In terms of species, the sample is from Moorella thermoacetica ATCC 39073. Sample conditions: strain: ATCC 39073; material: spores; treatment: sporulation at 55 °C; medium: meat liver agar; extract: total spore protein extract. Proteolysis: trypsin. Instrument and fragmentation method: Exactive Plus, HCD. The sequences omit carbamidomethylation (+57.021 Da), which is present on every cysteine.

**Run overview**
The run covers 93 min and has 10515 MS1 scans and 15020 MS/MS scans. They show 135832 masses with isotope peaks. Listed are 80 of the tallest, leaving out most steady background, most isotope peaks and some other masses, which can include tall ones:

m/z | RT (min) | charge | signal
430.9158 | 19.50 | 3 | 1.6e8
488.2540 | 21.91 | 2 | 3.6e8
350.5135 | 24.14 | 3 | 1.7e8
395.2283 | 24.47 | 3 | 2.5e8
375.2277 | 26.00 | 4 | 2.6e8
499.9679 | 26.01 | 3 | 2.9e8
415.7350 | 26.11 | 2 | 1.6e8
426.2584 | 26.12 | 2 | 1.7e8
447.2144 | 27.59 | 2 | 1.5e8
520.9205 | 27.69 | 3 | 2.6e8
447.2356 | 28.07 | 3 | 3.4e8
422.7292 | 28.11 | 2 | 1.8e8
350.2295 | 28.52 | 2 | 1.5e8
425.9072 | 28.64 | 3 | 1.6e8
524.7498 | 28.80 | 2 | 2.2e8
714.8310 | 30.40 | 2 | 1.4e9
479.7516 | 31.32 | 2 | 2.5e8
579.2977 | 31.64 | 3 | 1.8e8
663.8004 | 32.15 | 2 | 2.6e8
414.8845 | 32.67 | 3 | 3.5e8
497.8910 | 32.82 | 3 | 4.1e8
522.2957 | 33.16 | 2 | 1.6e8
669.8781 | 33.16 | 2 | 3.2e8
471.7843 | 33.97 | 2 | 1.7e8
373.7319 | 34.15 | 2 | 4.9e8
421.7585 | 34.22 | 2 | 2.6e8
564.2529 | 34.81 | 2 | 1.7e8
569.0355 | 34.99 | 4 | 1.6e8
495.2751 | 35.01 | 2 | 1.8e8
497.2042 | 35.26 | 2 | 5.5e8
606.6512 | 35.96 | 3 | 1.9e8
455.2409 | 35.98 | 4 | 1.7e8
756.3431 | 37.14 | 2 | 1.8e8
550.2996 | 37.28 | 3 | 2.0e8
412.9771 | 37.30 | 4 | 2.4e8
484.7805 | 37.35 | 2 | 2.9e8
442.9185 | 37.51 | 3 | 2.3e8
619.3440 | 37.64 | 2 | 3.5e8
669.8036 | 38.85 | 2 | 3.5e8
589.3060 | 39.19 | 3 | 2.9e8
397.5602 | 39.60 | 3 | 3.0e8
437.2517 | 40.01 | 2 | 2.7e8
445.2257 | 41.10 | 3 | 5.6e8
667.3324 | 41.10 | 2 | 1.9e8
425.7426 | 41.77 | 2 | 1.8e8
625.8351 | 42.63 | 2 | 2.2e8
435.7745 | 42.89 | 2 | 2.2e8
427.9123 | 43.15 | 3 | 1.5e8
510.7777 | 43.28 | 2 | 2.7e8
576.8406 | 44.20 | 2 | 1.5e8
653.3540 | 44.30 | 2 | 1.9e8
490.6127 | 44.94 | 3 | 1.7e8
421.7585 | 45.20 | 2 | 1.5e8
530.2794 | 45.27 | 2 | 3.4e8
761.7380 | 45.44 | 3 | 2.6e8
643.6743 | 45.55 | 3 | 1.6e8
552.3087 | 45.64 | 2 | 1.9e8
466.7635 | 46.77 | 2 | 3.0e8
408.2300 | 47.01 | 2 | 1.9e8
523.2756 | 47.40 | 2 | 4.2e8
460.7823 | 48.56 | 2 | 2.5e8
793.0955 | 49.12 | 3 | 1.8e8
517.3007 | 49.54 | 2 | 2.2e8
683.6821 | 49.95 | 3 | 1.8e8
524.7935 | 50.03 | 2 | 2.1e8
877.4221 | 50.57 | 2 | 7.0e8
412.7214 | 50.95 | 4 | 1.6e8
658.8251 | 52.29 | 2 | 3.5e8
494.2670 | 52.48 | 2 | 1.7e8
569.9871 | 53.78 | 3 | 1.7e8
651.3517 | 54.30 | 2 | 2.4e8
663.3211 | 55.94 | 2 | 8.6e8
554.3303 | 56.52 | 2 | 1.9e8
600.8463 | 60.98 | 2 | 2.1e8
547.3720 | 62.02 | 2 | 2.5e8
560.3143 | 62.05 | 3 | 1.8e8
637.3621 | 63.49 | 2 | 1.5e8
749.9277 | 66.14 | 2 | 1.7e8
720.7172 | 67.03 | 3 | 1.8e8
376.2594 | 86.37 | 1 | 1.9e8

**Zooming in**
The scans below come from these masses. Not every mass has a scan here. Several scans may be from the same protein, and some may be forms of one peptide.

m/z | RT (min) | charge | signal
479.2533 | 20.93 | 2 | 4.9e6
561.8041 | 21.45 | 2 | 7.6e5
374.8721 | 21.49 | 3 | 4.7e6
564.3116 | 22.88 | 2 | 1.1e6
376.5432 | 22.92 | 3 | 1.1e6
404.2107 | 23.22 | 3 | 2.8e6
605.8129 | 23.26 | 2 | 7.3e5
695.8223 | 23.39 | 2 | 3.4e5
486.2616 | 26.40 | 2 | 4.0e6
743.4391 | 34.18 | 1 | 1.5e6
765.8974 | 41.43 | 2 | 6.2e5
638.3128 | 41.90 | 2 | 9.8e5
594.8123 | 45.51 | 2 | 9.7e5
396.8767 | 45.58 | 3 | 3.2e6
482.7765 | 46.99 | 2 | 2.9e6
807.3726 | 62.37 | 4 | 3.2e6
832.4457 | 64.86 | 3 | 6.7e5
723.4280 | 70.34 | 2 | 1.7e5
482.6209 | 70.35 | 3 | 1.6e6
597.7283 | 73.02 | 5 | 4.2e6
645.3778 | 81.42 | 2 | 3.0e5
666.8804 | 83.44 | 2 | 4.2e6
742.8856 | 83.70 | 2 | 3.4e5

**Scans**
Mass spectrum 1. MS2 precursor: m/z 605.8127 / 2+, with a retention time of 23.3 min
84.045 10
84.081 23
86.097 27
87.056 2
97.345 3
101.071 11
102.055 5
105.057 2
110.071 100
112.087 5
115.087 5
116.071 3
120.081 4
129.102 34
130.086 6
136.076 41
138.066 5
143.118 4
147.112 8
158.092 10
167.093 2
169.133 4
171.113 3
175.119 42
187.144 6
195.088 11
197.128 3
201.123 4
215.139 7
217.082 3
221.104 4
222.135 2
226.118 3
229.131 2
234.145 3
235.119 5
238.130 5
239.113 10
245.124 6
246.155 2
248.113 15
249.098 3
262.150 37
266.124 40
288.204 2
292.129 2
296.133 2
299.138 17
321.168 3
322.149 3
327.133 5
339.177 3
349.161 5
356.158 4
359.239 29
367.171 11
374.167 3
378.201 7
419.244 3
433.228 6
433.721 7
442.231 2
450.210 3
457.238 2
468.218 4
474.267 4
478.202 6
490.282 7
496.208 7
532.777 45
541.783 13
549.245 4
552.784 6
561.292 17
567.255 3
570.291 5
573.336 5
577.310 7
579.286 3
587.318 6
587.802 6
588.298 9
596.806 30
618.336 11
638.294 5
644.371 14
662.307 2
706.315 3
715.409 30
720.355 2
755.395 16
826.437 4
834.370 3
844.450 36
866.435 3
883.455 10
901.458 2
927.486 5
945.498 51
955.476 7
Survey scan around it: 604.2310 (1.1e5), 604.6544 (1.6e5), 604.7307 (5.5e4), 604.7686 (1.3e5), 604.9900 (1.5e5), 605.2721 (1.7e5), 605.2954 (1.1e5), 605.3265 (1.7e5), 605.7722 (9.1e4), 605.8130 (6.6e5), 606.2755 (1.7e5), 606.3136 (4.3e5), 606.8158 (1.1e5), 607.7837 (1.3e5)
Assigned peaks: 84.045 [E-18 immonium]; 86.097 [L/I immonium]; 101.071 [a2]; 102.055 [E immonium]; 110.071 [H immonium]; 112.087 [R-17 immonium]; 143.118 [internal AV-28]; 158.092 [y1-17]; 167.093 [internal GH-28]; 171.113 [internal AV]; 175.119 [y1]; 195.088 [internal GH]; 221.104 [internal HT-18]; 229.131 [y2-17]; 238.130 [a3]; 239.113 [internal HT]; 246.155 [y2]; 248.113 [b3-18]; 266.124 [b3]; 296.133 [internal GHT]; 339.177 [a4]; 349.161 [b4-18]; 359.239 [y3]; 367.171 [b4]; 457.238 [y4-17]; 474.267 [y4]; 478.202 [b5-18]; 532.777 [y10-18(2+)]; 541.783 [y10(2+)]; 549.245 [b6-18]; 561.292 [y11-18(2+)]; 567.255 [b6]; 570.291 [y11(2+)]; 573.336 [y5]; 596.806 [precursor-18(2+)]; 638.294 [b7]; 644.371 [y6]; 715.409 [y7]; 826.437 [y8-18]; 834.370 [b9-18]; 844.450 [y8]; 927.486 [y9-18]; 945.498 [y9]
Best candidate: AGHTEAAVDLAR - very high, 99%
Protein: Riboflavin biosynthesis protein RibBA (ribBA, Q2RK05)

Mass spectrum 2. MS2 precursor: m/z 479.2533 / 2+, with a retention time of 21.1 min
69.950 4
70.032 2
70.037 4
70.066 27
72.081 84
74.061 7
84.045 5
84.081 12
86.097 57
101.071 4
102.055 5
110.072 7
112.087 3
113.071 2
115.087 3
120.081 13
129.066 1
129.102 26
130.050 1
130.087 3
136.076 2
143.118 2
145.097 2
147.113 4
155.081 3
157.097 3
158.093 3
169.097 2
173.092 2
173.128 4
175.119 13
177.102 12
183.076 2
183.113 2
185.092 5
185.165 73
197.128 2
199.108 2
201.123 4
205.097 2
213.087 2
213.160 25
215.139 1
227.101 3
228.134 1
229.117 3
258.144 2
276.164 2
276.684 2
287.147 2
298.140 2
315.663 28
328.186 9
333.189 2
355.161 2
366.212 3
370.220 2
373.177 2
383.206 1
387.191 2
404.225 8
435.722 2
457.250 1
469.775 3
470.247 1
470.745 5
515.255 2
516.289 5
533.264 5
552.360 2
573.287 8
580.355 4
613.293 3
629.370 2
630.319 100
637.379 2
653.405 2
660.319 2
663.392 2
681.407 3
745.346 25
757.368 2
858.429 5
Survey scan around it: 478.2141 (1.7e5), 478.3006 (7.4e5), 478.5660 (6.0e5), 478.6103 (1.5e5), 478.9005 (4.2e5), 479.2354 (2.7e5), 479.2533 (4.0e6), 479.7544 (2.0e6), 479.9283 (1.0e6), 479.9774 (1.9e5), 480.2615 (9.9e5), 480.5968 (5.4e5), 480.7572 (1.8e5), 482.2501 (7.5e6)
Assigned peaks: 70.066 [P immonium]; 72.081 [V immonium]; 74.061 [T immonium]; 84.045 [E-18 immonium]; 86.097 [L/I immonium]; 101.071 [Q immonium]; 102.055 [E immonium]; 112.087 [R-17 immonium]; 158.093 [y1-17]; 175.119 [y1]; 185.092 [internal DP-28]; 185.165 [a2]; 199.108 [internal PE-28]; 201.123 [internal LD-28]; 213.087 [internal DP]; 213.160 [b2]; 227.101 [internal PE]; 229.117 [internal LD]; 276.164 [y2]; 315.663 [y5(2+)]; 328.186 [b3]; 355.161 [internal PEQ]; 373.177 [y6(2+)]; 404.225 [y3]; 470.247 [precursor-18(2+)]; 515.255 [y4-18]; 533.264 [y4]; 613.293 [y5-17]; 630.319 [y5]; 745.346 [y6]; 858.429 [y7]
Best candidate: VLDPEQTR - very high, 99%
Protein: Tyrosine--tRNA ligase (tyrS, Q2RHS8)
Probably co-isolated: VNRPLTPSPAEEK, charge 3, m/z 479.93; its peaks: 147.113 [y1]; 370.220 [b3]; 573.287 [y5]; 580.355 [b5]; 660.319 [y6]; 681.407 [b6]; 757.368 [y7]

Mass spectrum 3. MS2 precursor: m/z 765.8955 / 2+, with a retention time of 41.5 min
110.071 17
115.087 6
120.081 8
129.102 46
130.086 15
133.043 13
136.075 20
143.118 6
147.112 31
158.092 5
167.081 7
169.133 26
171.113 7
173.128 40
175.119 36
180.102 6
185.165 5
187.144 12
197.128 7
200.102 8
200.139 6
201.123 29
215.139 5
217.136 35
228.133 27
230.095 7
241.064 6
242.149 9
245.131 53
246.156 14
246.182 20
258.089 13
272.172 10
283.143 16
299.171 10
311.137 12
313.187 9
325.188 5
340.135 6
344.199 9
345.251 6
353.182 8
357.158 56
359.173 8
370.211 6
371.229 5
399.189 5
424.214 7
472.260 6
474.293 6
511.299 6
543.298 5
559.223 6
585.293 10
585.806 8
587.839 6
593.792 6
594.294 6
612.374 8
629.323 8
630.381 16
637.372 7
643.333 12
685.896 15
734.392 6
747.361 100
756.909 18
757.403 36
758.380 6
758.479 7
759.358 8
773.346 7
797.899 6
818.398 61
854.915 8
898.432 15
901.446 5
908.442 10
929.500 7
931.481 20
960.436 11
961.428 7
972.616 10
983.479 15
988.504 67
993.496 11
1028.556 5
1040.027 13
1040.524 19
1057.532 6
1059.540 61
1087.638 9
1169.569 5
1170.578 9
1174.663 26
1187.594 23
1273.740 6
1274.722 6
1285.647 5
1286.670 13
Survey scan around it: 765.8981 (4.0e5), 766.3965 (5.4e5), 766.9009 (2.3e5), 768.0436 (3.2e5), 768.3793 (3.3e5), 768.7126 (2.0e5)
Assigned peaks: 158.092 [y1-17]; 175.119 [y1]; 217.136 [a2]; 242.149 [internal AGL]; 245.131 [b2]; 246.156 [y2]; 299.171 [internal VQA]; 313.187 [internal AGLA]; 344.199 [b3]; 359.173 [internal MVQ]; 370.211 [internal QAGL]; 472.260 [b4]; 543.298 [b5]; 585.293 [y12-18(2+)]; 747.361 [y7]; 818.398 [y8]; 931.481 [y9]; 988.504 [y10]; 1059.540 [y11]; 1170.578 [y12-17]; 1187.594 [y12]; 1285.647 [b13]; 1286.670 [y13]
Best candidate: LMVQAGLAPSTSEAR - high, 90%
Protein: Tyrosine--tRNA ligase (tyrS, Q2RHS8)
Probably co-isolated: CPVSDTLKGVEVVK, charge 2, m/z 765.91; its peaks: 147.112 [y1]; 246.182 [y2]; 258.089 [b2]; 345.251 [y3]; 357.158 [b3]; 474.293 [y4]; 630.381 [y6]; 758.479 [y7]; 773.346 [b7]; 901.446 [b8]; 1057.532 [b10]; 1087.638 [y10]; 1174.663 [y11]; 1273.740 [y12]

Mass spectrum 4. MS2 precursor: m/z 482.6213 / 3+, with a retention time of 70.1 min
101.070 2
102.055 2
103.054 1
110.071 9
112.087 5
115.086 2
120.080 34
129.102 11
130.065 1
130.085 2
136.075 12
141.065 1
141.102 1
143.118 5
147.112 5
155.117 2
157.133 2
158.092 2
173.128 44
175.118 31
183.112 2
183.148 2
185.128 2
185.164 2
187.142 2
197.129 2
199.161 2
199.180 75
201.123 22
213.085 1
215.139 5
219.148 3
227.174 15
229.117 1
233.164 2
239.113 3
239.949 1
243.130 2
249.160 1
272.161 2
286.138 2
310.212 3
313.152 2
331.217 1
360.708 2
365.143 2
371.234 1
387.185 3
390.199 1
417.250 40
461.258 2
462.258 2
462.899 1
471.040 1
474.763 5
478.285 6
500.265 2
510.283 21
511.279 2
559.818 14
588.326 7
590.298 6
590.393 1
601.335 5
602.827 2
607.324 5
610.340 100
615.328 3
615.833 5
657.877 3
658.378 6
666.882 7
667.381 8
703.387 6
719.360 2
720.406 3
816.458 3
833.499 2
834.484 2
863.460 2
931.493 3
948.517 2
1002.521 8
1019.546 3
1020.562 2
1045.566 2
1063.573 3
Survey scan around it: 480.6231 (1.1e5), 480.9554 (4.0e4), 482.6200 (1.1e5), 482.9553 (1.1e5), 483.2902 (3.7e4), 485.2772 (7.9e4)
Assigned peaks: 102.055 [E immonium]; 112.087 [R-17 immonium]; 120.080 [F immonium]; 158.092 [y1-17]; 173.128 [internal TV-28]; 175.118 [y1]; 183.112 [internal TV-18]; 187.142 [internal IT-28]; 197.129 [internal IT-18]; 199.180 [a2]; 201.123 [internal TV]; 215.139 [internal IT]; 227.174 [b2]; 229.117 [internal DL]; 243.130 [internal IE]; 272.161 [internal TVA]; 286.138 [internal VAD]; 310.212 [b3-18]; 331.217 [y2]; 360.708 [y5(2+)]; 387.185 [internal TVAD]; 390.199 [internal IEF]; 417.250 [y6(2+)]; 461.258 [y3-17]; 474.763 [y7(2+)]; 478.285 [y3]; 510.283 [y8(2+)]; 559.818 [y9(2+)]; 590.298 [y4-17]; 601.335 [y10-18(2+)]; 607.324 [y4]; 610.340 [y10(2+)]; 657.877 [y11-18(2+)]; 658.378 [y11-17(2+)]; 666.882 [y11(2+)]; 667.381 [y11(2+) isotope]; 703.387 [y5-17]; 720.406 [y5]; 816.458 [y6-17]; 833.499 [y6]; 931.493 [y7-17]; 948.517 [y7]; 1002.521 [y8-17]; 1019.546 [y8]
Best candidate: LITVADLIEFRR - very high, 99%
Protein: Riboflavin biosynthesis protein RibBA (ribBA, Q2RK05)

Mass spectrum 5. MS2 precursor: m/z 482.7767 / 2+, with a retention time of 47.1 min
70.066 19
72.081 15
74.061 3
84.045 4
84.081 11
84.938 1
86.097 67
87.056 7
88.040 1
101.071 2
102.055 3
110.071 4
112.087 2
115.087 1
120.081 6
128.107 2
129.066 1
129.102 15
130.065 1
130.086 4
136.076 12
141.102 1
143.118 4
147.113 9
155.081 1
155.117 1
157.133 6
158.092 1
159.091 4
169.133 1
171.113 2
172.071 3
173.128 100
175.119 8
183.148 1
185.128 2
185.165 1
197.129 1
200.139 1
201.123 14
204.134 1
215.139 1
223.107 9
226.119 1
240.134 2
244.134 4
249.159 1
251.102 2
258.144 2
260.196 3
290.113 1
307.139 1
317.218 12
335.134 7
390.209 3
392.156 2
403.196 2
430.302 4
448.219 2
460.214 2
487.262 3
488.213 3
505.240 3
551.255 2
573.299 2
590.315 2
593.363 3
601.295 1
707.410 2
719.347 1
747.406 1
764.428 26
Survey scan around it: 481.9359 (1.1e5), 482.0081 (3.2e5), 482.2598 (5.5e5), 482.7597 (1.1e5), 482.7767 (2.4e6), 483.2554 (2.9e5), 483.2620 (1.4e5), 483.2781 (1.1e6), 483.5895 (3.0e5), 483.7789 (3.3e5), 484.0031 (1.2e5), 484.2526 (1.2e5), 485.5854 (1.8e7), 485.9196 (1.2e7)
Assigned peaks: 84.081 [K-17 immonium]; 86.097 [L/I immonium]; 87.056 [N immonium]; 129.102 [y1-18]; 130.086 [y1-17]; 136.076 [Y immonium]; 143.118 [internal LG-28]; 147.113 [y1]; 171.113 [internal LG]; 172.071 [internal GN]; 173.128 [a2]; 201.123 [b2]; 240.134 [b3-18]; 258.144 [b3]; 260.196 [y2]; 317.218 [y3]; 335.134 [internal GNY]; 430.302 [y4]; 448.219 [internal LGNY]; 593.363 [y5]; 707.410 [y6]; 747.406 [y7-17]; 764.428 [y7]
Best candidate: SLGNYIGIK - very high, 99%
Protein: Tyrosine--tRNA ligase (tyrS, Q2RHS8)

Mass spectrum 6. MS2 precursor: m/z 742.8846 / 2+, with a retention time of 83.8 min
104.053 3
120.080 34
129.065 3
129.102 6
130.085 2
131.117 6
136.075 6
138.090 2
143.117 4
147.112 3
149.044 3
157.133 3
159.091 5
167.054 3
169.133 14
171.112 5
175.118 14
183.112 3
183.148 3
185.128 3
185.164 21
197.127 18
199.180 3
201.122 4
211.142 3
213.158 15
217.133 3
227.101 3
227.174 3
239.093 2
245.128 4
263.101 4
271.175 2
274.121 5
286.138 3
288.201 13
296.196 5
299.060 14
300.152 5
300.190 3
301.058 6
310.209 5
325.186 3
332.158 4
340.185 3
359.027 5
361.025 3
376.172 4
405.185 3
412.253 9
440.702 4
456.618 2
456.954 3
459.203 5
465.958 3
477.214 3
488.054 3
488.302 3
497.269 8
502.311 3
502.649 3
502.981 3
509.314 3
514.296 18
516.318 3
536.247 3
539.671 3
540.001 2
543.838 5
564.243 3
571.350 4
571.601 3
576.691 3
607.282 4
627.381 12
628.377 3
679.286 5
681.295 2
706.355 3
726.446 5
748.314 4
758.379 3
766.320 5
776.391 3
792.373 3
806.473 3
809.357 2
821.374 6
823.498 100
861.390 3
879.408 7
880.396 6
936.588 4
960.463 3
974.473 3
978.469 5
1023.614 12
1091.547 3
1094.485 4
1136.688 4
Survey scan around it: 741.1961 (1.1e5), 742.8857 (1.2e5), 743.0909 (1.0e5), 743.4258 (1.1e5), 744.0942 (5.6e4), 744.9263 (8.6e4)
Assigned peaks: -
Best candidate: none found
Part of the spectrum fits: LVSPFMTMALLSLPVLPELR, charge 3, m/z 743.09; its peaks: 175.118 [y1]; 213.158 [b2]; 288.201 [y2]; 300.190 [b3]; 514.296 [y4]; 627.381 [y5]; 726.446 [y6]; 823.498 [y7]; 936.588 [y8]; 1023.614 [y9]

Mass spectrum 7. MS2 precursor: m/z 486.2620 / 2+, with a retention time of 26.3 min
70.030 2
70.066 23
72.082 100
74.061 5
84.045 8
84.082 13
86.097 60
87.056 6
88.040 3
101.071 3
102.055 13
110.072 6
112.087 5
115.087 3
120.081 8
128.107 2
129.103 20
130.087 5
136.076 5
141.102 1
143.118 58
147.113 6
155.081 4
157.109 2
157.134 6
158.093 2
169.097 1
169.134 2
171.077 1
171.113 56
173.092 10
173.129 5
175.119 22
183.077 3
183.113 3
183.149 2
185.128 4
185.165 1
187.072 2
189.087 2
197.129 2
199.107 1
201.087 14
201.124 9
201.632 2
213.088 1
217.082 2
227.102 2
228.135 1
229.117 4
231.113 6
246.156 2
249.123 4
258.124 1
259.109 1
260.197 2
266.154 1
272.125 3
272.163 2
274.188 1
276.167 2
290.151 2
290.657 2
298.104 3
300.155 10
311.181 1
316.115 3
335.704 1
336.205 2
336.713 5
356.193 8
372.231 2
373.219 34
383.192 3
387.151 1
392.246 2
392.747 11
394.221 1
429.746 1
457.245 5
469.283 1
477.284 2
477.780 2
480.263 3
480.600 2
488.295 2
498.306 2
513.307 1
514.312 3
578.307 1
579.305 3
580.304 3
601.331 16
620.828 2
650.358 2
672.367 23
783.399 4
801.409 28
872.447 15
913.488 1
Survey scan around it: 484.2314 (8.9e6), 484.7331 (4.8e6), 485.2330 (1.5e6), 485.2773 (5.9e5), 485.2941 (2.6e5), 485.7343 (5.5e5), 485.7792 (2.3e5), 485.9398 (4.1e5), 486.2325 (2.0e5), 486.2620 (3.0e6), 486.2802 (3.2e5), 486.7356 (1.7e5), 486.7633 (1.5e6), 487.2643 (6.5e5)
Assigned peaks: 70.066 [P immonium]; 72.082 [V immonium]; 74.061 [T immonium]; 84.045 [E-18 immonium]; 86.097 [L/I immonium]; 88.040 [D immonium]; 102.055 [E immonium]; 112.087 [R-17 immonium]; 143.118 [a2]; 157.109 [y1-18]; 158.093 [y1-17]; 171.113 [b2]; 173.092 [internal AE-28]; 175.119 [y1]; 183.077 [internal AE-18]; 187.072 [internal AD]; 199.107 [internal PT]; 201.087 [internal AE]; 201.124 [internal DL-28]; 229.117 [internal DL]; 272.125 [internal AEA]; 272.163 [a3]; 276.167 [y2]; 298.104 [internal EAD-18]; 300.155 [b3]; 316.115 [internal EAD]; 356.193 [y3-17]; 373.219 [y3]; 387.151 [internal AEAD]; 601.331 [y5]; 672.367 [y6]; 783.399 [y7-18]; 801.409 [y7]; 872.447 [y8]
Best candidate: VAEADLPTR - very high, 99%
Protein: Riboflavin biosynthesis protein RibBA (ribBA, Q2RK05)

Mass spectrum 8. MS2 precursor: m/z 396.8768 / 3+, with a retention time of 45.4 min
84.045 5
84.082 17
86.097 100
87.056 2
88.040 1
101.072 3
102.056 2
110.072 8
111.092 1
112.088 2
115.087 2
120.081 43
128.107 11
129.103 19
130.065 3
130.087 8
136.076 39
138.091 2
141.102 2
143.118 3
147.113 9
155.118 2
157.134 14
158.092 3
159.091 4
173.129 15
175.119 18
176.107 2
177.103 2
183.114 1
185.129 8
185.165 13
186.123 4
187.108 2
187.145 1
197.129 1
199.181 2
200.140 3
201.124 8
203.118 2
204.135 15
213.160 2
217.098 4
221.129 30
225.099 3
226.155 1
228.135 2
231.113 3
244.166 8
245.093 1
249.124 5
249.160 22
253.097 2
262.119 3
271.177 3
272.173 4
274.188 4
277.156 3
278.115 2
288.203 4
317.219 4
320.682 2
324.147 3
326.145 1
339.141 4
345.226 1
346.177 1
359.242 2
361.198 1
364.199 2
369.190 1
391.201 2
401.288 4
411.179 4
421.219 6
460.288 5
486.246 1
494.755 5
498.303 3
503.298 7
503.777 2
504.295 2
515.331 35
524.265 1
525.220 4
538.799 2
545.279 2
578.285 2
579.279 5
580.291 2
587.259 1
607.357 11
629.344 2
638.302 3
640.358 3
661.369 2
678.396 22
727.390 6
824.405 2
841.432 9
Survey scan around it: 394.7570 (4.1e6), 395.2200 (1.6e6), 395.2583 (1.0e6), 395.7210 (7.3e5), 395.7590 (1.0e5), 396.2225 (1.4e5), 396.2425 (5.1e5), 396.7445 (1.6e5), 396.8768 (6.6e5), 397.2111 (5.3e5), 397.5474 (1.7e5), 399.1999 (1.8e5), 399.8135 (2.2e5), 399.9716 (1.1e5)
Assigned peaks: 84.082 [K-17 immonium]; 86.097 [L/I immonium]; 87.056 [N immonium]; 110.072 [H immonium]; 120.081 [F immonium]; 129.103 [y1-18]; 130.087 [y1-17]; 147.113 [y1]; 159.091 [W immonium]; 173.129 [a2]; 183.114 [b2-18]; 186.123 [y2-18]; 187.108 [y2-17]; 201.124 [b2]; 204.135 [y2]; 317.219 [y3]; 320.682 [y5(2+)]; 339.141 [internal NSH]; 364.199 [y6(2+)]; 391.201 [precursor-17(3+)]; 411.179 [internal SHW]; 421.219 [y7(2+)]; 486.246 [y8-17(2+)]; 494.755 [y8(2+)]; 503.298 [y4]; 524.265 [internal SHWL]; 525.220 [internal NSHW]; 545.279 [y9(2+)]; 640.358 [y5]; 727.390 [y6]; 824.405 [y7-17]; 841.432 [y7]
Best candidate: VTFNSHWLGK - very high, 99%
Protein: Tyrosine--tRNA ligase (tyrS, Q2RHS8)
Probably co-isolated: LAFTIAR, charge 2, m/z 396.24; its peaks: 175.119 [y1]; 185.129 [b2]; 359.242 [y3]; 460.288 [y4]; 607.357 [y5]; 678.396 [y6]

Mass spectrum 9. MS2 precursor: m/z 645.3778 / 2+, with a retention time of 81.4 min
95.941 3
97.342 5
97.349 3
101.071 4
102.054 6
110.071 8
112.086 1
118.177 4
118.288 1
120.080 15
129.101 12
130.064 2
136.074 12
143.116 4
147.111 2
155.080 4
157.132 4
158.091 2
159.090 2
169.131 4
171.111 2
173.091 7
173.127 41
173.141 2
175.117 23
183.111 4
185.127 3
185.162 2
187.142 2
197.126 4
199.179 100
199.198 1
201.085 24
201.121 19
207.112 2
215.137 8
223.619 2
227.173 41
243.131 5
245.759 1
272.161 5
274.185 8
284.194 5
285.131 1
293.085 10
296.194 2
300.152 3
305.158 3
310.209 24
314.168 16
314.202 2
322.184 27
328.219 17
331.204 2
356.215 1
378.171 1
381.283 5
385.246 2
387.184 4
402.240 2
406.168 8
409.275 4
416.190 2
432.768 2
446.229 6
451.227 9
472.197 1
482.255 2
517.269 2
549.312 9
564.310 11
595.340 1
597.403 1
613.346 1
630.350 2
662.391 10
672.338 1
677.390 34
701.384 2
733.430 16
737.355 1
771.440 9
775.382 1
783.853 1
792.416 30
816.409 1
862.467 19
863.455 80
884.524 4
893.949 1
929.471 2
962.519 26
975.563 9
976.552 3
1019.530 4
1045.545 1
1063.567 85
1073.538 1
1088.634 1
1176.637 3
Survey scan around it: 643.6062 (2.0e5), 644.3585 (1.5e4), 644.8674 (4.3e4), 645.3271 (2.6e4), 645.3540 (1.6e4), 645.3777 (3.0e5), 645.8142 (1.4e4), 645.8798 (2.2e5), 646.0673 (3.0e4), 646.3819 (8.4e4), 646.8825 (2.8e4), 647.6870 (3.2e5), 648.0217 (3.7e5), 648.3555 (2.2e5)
Compared with scan 4, this peptide measures about 156.10 Da lighter. The peaks in common include that scan's b2 and y1. Shifted by that mass: scan 4's y3 to 322.184 (y2 here), y4 to 451.227 (y3 here), y5 to 564.310 (y4 here), y6 to 677.390 (y5 here), y7 to 792.416 (y6 here).
Assigned peaks: 102.054 [E immonium]; 112.086 [R-17 immonium]; 120.080 [F immonium]; 143.116 [internal VA-28]; 158.091 [y1-17]; 171.111 [internal VA]; 173.127 [internal TV-28]; 175.117 [y1]; 183.111 [internal TV-18]; 187.142 [internal IT-28]; 197.126 [internal IT-18]; 199.179 [a2]; 201.121 [internal TV]; 215.137 [internal IT]; 227.173 [b2]; 243.131 [internal IE]; 296.194 [internal ITV-18]; 300.152 [internal ADL]; 305.158 [y2-17]; 310.209 [b3-18]; 314.202 [internal ITV]; 322.184 [y2]; 328.219 [b3]; 356.215 [internal LIE]; 387.184 [internal TVAD]; 409.275 [b4-18]; 451.227 [y3]; 564.310 [y4]; 595.340 [b6-18]; 613.346 [b6]; 677.390 [y5]; 792.416 [y6]; 863.455 [y7]; 962.519 [y8]; 1063.567 [y9]
Best candidate: LITVADLIEFR - very high, 99%
Protein: Riboflavin biosynthesis protein RibBA (ribBA, Q2RK05)

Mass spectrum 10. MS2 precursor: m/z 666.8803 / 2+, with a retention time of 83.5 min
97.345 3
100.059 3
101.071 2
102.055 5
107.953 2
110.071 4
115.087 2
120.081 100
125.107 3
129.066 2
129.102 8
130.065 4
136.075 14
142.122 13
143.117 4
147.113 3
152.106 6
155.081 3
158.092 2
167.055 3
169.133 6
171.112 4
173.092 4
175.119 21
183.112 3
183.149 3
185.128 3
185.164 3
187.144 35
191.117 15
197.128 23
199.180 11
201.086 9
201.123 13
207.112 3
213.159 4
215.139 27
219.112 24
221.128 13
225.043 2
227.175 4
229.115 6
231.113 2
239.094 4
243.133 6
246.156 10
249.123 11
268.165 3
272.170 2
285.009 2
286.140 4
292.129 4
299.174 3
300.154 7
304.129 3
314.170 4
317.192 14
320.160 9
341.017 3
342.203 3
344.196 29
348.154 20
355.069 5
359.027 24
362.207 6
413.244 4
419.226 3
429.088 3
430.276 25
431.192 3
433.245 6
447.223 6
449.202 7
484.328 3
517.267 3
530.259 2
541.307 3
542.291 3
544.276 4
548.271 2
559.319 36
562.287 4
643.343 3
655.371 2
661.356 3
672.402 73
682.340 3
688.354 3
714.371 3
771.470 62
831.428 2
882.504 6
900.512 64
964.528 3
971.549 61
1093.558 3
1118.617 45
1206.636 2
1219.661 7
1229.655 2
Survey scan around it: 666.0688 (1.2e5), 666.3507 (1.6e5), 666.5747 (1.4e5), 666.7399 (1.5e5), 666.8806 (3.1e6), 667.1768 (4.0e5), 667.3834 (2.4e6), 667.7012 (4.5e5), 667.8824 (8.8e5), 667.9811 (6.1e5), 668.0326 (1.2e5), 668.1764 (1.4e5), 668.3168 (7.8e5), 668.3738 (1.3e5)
Assigned peaks: 102.055 [E immonium]; 120.081 [F immonium]; 158.092 [y1-17]; 173.092 [internal AE-28]; 175.119 [y1]; 185.128 [internal LA]; 185.164 [internal VI-28]; 187.144 [a2]; 191.117 [internal FA-28]; 197.128 [b2-18]; 201.086 [internal AE]; 213.159 [internal VI]; 215.139 [b2]; 219.112 [internal FA]; 221.128 [internal TF-28]; 231.113 [internal TF-18]; 243.133 [internal IE]; 246.156 [y2]; 249.123 [internal TF]; 300.154 [internal AEV]; 314.170 [internal ELA]; 317.192 [y3]; 320.160 [internal TFA]; 342.203 [internal EVI]; 344.196 [b3-18]; 348.154 [internal FAE]; 362.207 [b3]; 430.276 [y4]; 433.245 [b4]; 447.223 [internal FAEV]; 449.202 [internal TFAE]; 541.307 [y5-18]; 542.291 [y5-17]; 544.276 [b5-18]; 559.319 [y5]; 562.287 [b5]; 643.343 [b6-18]; 655.371 [y6-17]; 661.356 [b6]; 672.402 [y6]; 771.470 [y7]; 882.504 [y8-18]; 900.512 [y8]; 971.549 [y9]; 1118.617 [y10]; 1219.661 [y11]
Best candidate: LTFAEVIELAAR - very high, 99%
Protein: Tyrosine--tRNA ligase (tyrS, Q2RHS8)

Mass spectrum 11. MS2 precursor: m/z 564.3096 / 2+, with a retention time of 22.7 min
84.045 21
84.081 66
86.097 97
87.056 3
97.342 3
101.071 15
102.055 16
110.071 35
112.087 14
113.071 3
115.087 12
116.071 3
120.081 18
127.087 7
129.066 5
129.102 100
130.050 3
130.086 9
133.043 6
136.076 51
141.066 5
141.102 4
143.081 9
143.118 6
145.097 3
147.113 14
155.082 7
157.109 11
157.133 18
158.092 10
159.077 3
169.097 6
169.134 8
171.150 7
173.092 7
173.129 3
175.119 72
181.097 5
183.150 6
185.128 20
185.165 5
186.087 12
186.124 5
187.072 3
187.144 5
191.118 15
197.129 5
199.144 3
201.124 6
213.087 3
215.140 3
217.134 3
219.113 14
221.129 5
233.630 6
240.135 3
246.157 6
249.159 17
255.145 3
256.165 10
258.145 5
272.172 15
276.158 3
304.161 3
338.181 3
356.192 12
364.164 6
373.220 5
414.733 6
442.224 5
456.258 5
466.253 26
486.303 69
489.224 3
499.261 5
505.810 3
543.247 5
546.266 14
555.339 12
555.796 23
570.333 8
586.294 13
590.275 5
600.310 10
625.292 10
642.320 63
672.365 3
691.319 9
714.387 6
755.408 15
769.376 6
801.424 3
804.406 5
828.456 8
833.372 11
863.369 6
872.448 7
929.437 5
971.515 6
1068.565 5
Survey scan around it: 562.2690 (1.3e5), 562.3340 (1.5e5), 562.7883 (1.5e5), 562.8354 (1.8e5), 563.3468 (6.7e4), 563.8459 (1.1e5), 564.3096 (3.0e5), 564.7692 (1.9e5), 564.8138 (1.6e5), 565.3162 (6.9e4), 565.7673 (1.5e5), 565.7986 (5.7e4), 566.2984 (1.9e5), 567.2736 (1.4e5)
Compared with scan 7, the neutral mass is about 156.10 Da heavier. The peaks in common include scan 7's y1, y3, y6 and y8. Shifted by that mass: that scan's b3 to 456.258 (b4 here).
Assigned peaks: 84.045 [E-18 immonium]; 86.097 [L/I immonium]; 102.055 [E immonium]; 112.087 [R-17 immonium]; 157.109 [y1-18]; 158.092 [y1-17]; 175.119 [y1]; 255.145 [b5-18(2+)]; 356.192 [y3-17]; 373.220 [y3]; 456.258 [b4]; 486.303 [y4]; 555.796 [precursor-17(2+)]; 625.292 [b6-17]; 642.320 [b6]; 672.365 [y6]; 755.408 [b7]; 872.448 [y8]; 971.515 [y9]
Best candidate: RVAEADLPTR - very high, 99%
Protein: Riboflavin biosynthesis protein RibBA (ribBA, Q2RK05)

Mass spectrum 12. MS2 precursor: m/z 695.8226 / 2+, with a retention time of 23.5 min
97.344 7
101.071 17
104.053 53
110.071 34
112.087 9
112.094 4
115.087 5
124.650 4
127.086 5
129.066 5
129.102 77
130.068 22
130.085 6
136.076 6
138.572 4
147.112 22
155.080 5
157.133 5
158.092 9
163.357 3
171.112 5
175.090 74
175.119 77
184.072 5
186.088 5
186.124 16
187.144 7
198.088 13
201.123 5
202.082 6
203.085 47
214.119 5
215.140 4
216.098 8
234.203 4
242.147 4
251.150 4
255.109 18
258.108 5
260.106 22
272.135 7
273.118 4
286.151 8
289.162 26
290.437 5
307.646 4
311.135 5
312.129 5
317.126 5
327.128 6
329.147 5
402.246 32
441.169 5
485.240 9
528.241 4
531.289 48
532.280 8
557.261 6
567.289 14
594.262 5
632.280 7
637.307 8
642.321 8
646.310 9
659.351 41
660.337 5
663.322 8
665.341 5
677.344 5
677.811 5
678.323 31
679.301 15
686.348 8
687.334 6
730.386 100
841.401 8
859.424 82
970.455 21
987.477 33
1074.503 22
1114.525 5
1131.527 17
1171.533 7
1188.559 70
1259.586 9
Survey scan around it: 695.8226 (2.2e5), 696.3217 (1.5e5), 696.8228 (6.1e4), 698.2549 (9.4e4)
Assigned peaks: -
Best candidate: no reliable match

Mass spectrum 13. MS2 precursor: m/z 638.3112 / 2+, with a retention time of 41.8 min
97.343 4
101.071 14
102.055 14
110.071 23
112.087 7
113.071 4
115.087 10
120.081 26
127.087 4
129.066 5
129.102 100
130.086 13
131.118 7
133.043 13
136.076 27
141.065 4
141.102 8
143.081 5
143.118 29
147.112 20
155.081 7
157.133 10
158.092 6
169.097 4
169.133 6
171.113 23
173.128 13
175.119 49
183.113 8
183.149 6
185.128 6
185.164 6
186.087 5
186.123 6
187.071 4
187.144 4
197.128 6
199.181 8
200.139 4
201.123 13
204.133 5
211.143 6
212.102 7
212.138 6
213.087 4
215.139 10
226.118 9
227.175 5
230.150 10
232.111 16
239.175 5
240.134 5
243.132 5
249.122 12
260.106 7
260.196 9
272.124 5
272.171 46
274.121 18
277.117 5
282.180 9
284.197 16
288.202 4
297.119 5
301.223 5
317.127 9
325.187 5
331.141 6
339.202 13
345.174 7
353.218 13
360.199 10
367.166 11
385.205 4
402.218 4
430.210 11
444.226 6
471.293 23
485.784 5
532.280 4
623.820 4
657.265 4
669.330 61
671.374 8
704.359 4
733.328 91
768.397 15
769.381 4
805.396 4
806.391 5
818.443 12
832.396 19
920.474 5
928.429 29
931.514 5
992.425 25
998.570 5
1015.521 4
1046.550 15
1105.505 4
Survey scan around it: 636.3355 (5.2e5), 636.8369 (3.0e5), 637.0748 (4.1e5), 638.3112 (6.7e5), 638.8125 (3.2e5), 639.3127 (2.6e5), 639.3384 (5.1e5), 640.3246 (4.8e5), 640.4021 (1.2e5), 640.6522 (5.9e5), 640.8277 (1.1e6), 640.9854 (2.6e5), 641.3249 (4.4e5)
Assigned peaks: 101.071 [Q immonium]; 102.055 [E immonium]; 112.087 [R-17 immonium]; 133.043 [C(cam) immonium]; 143.118 [a2]; 158.092 [y1-17]; 171.113 [b2]; 175.119 [y1]; 284.197 [b3]; 360.199 [y3]; 367.166 [y6(2+)]; 444.226 [b4]; 669.330 [y6-64]; 733.328 [y6]; 768.397 [y7-64]; 832.396 [y7]; 928.429 [y8-64]; 992.425 [y8]; 1105.505 [y9]
Best candidate: GLICVPM(+15.99)EGQR - very high, 99%
Protein: Riboflavin biosynthesis protein RibBA (ribBA, Q2RK05)

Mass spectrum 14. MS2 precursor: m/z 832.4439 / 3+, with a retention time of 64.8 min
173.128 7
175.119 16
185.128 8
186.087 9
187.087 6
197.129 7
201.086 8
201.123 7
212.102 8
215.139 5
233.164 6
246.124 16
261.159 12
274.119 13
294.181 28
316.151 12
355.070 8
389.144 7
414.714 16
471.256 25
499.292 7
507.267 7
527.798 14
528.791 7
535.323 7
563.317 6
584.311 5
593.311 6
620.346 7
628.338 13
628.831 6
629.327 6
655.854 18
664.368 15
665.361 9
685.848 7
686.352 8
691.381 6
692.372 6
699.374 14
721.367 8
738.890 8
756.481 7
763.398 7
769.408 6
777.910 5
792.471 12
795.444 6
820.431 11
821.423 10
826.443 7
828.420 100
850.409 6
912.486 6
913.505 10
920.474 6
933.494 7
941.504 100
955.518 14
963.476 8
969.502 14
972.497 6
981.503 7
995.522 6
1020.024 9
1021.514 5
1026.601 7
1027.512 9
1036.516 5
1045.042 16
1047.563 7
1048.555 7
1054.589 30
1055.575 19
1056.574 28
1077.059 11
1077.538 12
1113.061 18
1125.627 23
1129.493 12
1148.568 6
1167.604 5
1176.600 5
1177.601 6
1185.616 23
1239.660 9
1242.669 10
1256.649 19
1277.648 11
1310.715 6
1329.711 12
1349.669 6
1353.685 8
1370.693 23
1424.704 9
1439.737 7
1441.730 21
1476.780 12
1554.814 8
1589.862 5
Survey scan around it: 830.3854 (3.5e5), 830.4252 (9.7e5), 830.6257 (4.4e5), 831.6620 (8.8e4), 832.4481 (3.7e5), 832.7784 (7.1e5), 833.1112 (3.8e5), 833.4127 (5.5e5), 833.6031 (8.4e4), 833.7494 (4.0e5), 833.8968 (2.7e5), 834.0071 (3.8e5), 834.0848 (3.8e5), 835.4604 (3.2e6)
Assigned peaks: 185.128 [internal LA]; 186.087 [internal AN]; 197.129 [internal LT-18]; 201.086 [internal EA]; 215.139 [internal LT]; 233.164 [internal IF-28]; 261.159 [internal IF]; 294.181 [y2]; 414.714 [b7(2+)]; 471.256 [b8(2+)]; 499.292 [b4]; 527.798 [b9(2+)]; 528.791 [y8(2+)]; 535.323 [y4]; 563.317 [b10(2+)]; 584.311 [y9-18(2+)]; 593.311 [y9(2+)]; 620.346 [b11(2+)]; 628.338 [b5]; 628.831 [y10(2+)]; 629.327 [y10(2+) isotope]; 655.854 [b12(2+)]; 664.368 [y5]; 685.848 [y11(2+)]; 686.352 [y11(2+) isotope]; 699.374 [b6]; 721.367 [y12(2+)]; 769.408 [y13-17(2+)]; 777.910 [y13(2+)]; 792.471 [y6]; 826.443 [precursor-18(3+)]; 828.420 [b7]; 913.505 [a8]; 941.504 [b8]; 955.518 [y7]; 972.497 [b17-17(2+)]; 1036.516 [b18-17(2+)]; 1045.042 [b18(2+)]; 1054.589 [b9]; 1056.574 [y8]; 1125.627 [b10]; 1167.604 [y9-18]; 1185.616 [y9]; 1239.660 [b11]; 1256.649 [y10]; 1310.715 [b12]; 1353.685 [y11-17]; 1370.693 [y11]; 1424.704 [y12-17]; 1439.737 [b13]; 1441.730 [y12]; 1554.814 [y13]
Best candidate: RQLTEAEILANAETYKEQIFK - very high, 99%
Protein: Tyrosine--tRNA ligase (tyrS, Q2RHS8)

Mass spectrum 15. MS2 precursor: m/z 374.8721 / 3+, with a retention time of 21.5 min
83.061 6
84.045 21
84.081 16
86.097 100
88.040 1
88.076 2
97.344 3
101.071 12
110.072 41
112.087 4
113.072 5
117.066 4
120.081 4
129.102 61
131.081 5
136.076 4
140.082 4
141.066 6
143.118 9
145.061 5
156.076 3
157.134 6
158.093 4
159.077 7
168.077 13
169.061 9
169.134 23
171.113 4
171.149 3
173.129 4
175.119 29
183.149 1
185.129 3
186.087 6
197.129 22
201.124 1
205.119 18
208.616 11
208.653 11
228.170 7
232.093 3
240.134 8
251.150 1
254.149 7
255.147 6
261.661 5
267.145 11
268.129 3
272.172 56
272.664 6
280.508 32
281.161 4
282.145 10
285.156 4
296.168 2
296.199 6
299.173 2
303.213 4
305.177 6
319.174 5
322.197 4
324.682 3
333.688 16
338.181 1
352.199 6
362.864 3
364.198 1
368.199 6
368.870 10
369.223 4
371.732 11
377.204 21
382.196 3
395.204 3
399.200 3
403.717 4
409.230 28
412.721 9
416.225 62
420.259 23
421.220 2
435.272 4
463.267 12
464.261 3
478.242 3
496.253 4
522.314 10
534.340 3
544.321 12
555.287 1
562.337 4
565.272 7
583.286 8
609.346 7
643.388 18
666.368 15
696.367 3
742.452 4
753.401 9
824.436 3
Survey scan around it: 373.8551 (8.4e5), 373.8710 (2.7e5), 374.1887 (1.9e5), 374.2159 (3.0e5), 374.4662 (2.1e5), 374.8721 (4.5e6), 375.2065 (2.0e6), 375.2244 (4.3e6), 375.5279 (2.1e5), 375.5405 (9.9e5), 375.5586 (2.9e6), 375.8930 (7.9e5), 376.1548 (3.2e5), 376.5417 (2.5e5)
Assigned peaks: 84.045 [Q-17 immonium]; 86.097 [L/I immonium]; 101.071 [a1]; 110.072 [H immonium]; 112.087 [R-17 immonium]; 117.066 [internal SG-28]; 131.081 [internal AS-28]; 141.066 [internal AS-18]; 143.118 [internal GL-28]; 145.061 [internal SG]; 157.134 [internal LA-28]; 158.093 [a2]; 159.077 [internal AS]; 168.077 [b2-18]; 169.061 [b2-17]; 171.113 [internal GL]; 173.129 [internal SL-28]; 175.119 [y1]; 185.129 [internal LA]; 186.087 [b2]; 201.124 [internal SL]; 205.119 [y3(2+)]; 232.093 [internal SGS]; 251.150 [internal LH]; 255.147 [y2-17]; 261.661 [y4(2+)]; 272.172 [y2]; 281.161 [b3-18]; 282.145 [b3-17]; 296.168 [y5-18(2+)]; 299.173 [b3]; 305.177 [y5(2+)]; 324.682 [y6-18(2+)]; 333.688 [y6(2+)]; 338.181 [internal SLH]; 352.199 [b4-18]; 368.199 [y7-18(2+)]; 368.870 [precursor-18(3+)]; 377.204 [y7(2+)]; 395.204 [internal GSLH]; 403.717 [y8-18(2+)]; 409.230 [y3]; 412.721 [y8(2+)]; 496.253 [b6-18]; 522.314 [y4]; 583.286 [b7-18]; 609.346 [y5]; 666.368 [y6]; 696.367 [b8-18]; 753.401 [y7]; 824.436 [y8]
Best candidate: QGLASGSLHPR - very high, 99%
Protein: Tyrosine--tRNA ligase (tyrS, Q2RHS8)
Probably co-isolated: QGVPVVKPGSR, charge 3, m/z 375.22; its peaks: 285.156 [b3]; 319.174 [y3]; 416.225 [y4]; 544.321 [y5]; 643.388 [y6]; 742.452 [y7]

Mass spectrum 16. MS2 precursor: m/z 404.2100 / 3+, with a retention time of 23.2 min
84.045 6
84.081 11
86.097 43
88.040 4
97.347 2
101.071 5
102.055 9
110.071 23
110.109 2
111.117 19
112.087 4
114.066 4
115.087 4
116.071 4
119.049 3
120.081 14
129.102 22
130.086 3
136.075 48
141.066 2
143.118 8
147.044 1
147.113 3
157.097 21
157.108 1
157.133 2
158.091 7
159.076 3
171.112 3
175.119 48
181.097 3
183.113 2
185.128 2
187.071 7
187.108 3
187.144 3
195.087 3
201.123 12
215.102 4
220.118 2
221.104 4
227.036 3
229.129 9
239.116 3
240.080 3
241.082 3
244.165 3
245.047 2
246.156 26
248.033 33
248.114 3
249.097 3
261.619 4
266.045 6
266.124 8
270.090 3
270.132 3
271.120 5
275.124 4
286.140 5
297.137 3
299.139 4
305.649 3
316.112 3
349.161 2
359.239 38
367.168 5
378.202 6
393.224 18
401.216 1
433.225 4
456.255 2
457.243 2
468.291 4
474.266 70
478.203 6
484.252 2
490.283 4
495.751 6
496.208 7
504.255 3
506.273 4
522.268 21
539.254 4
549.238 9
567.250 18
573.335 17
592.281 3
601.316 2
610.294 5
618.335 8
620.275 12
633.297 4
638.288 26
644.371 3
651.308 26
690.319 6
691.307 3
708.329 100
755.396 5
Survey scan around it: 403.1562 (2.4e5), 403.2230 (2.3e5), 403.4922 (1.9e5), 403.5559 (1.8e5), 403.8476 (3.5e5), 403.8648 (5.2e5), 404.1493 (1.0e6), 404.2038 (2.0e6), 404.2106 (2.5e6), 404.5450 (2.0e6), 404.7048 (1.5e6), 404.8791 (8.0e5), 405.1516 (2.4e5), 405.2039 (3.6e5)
The same neutral mass as scan 1, at another charge and at about the same time. Recurring here: scan 1's b6, b7, y1, y2, y3, y4, y5 and y6.
Assigned peaks: 84.045 [E-18 immonium]; 86.097 [L/I immonium]; 88.040 [D immonium]; 101.071 [a2]; 102.055 [E immonium]; 110.071 [H immonium]; 112.087 [R-17 immonium]; 143.118 [internal AV-28]; 157.108 [y1-18]; 157.133 [internal LA-28]; 158.091 [y1-17]; 171.112 [internal AV]; 175.119 [y1]; 185.128 [internal LA]; 187.108 [internal VD-28]; 195.087 [internal GH]; 215.102 [internal VD]; 229.129 [y2-17]; 246.156 [y2]; 248.114 [b3-18]; 266.124 [b3]; 275.124 [b6-18(2+)]; 286.140 [internal AVD]; 349.161 [b4-18]; 359.239 [y3]; 367.168 [b4]; 456.255 [y4-18]; 457.243 [y4-17]; 474.266 [y4]; 478.203 [b5-18]; 496.208 [b5]; 539.254 [a6]; 549.238 [b6-18]; 567.250 [b6]; 573.335 [y5]; 610.294 [a7]; 620.275 [b7-18]; 638.288 [b7]; 644.371 [y6]
Best candidate: AGHTEAAVDLAR - very high, 99%
Protein: Riboflavin biosynthesis protein RibBA (ribBA, Q2RK05)

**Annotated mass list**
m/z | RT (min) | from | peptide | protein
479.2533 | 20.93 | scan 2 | VLDPEQTR | tyrS
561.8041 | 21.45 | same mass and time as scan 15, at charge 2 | QGLASGSLHPR | tyrS
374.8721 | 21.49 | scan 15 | QGLASGSLHPR | tyrS
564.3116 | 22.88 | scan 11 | RVAEADLPTR | ribBA
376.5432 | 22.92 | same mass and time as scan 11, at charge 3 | RVAEADLPTR | ribBA
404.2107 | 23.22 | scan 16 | AGHTEAAVDLAR | ribBA
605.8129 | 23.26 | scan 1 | AGHTEAAVDLAR | ribBA
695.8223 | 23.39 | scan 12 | unlabelled | -
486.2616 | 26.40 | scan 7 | VAEADLPTR | ribBA
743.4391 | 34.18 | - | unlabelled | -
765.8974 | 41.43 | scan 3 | LMVQAGLAPSTSEAR | tyrS
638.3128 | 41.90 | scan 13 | GLICVPM(+15.99)EGQR | ribBA
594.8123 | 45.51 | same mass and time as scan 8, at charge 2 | VTFNSHWLGK | tyrS
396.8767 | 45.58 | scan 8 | VTFNSHWLGK | tyrS
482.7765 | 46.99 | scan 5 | SLGNYIGIK | tyrS
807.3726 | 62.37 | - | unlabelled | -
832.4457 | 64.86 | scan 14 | RQLTEAEILANAETYKEQIFK | tyrS
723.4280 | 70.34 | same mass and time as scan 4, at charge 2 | LITVADLIEFRR | ribBA
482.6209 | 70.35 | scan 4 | LITVADLIEFRR | ribBA
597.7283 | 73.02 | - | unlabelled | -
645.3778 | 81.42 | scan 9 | LITVADLIEFR | ribBA
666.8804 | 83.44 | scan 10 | LTFAEVIELAAR | tyrS
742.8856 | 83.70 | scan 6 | unlabelled | -

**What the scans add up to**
- Scans 1, 4, 7, 9, 11, 13 and 16: 6 peptides of Riboflavin biosynthesis protein RibBA (ribBA, Q2RK05). These scans cover residues 58-68, 144-155, 192-203 and 211-220 of its 403 residues.
- Scans 2, 3, 5, 8, 10, 14 and 15: 7 peptides of Tyrosine--tRNA ligase (tyrS, Q2RHS8). These scans cover residues 105-155, 245-253, 291-301 and 356-370 of its 413 residues.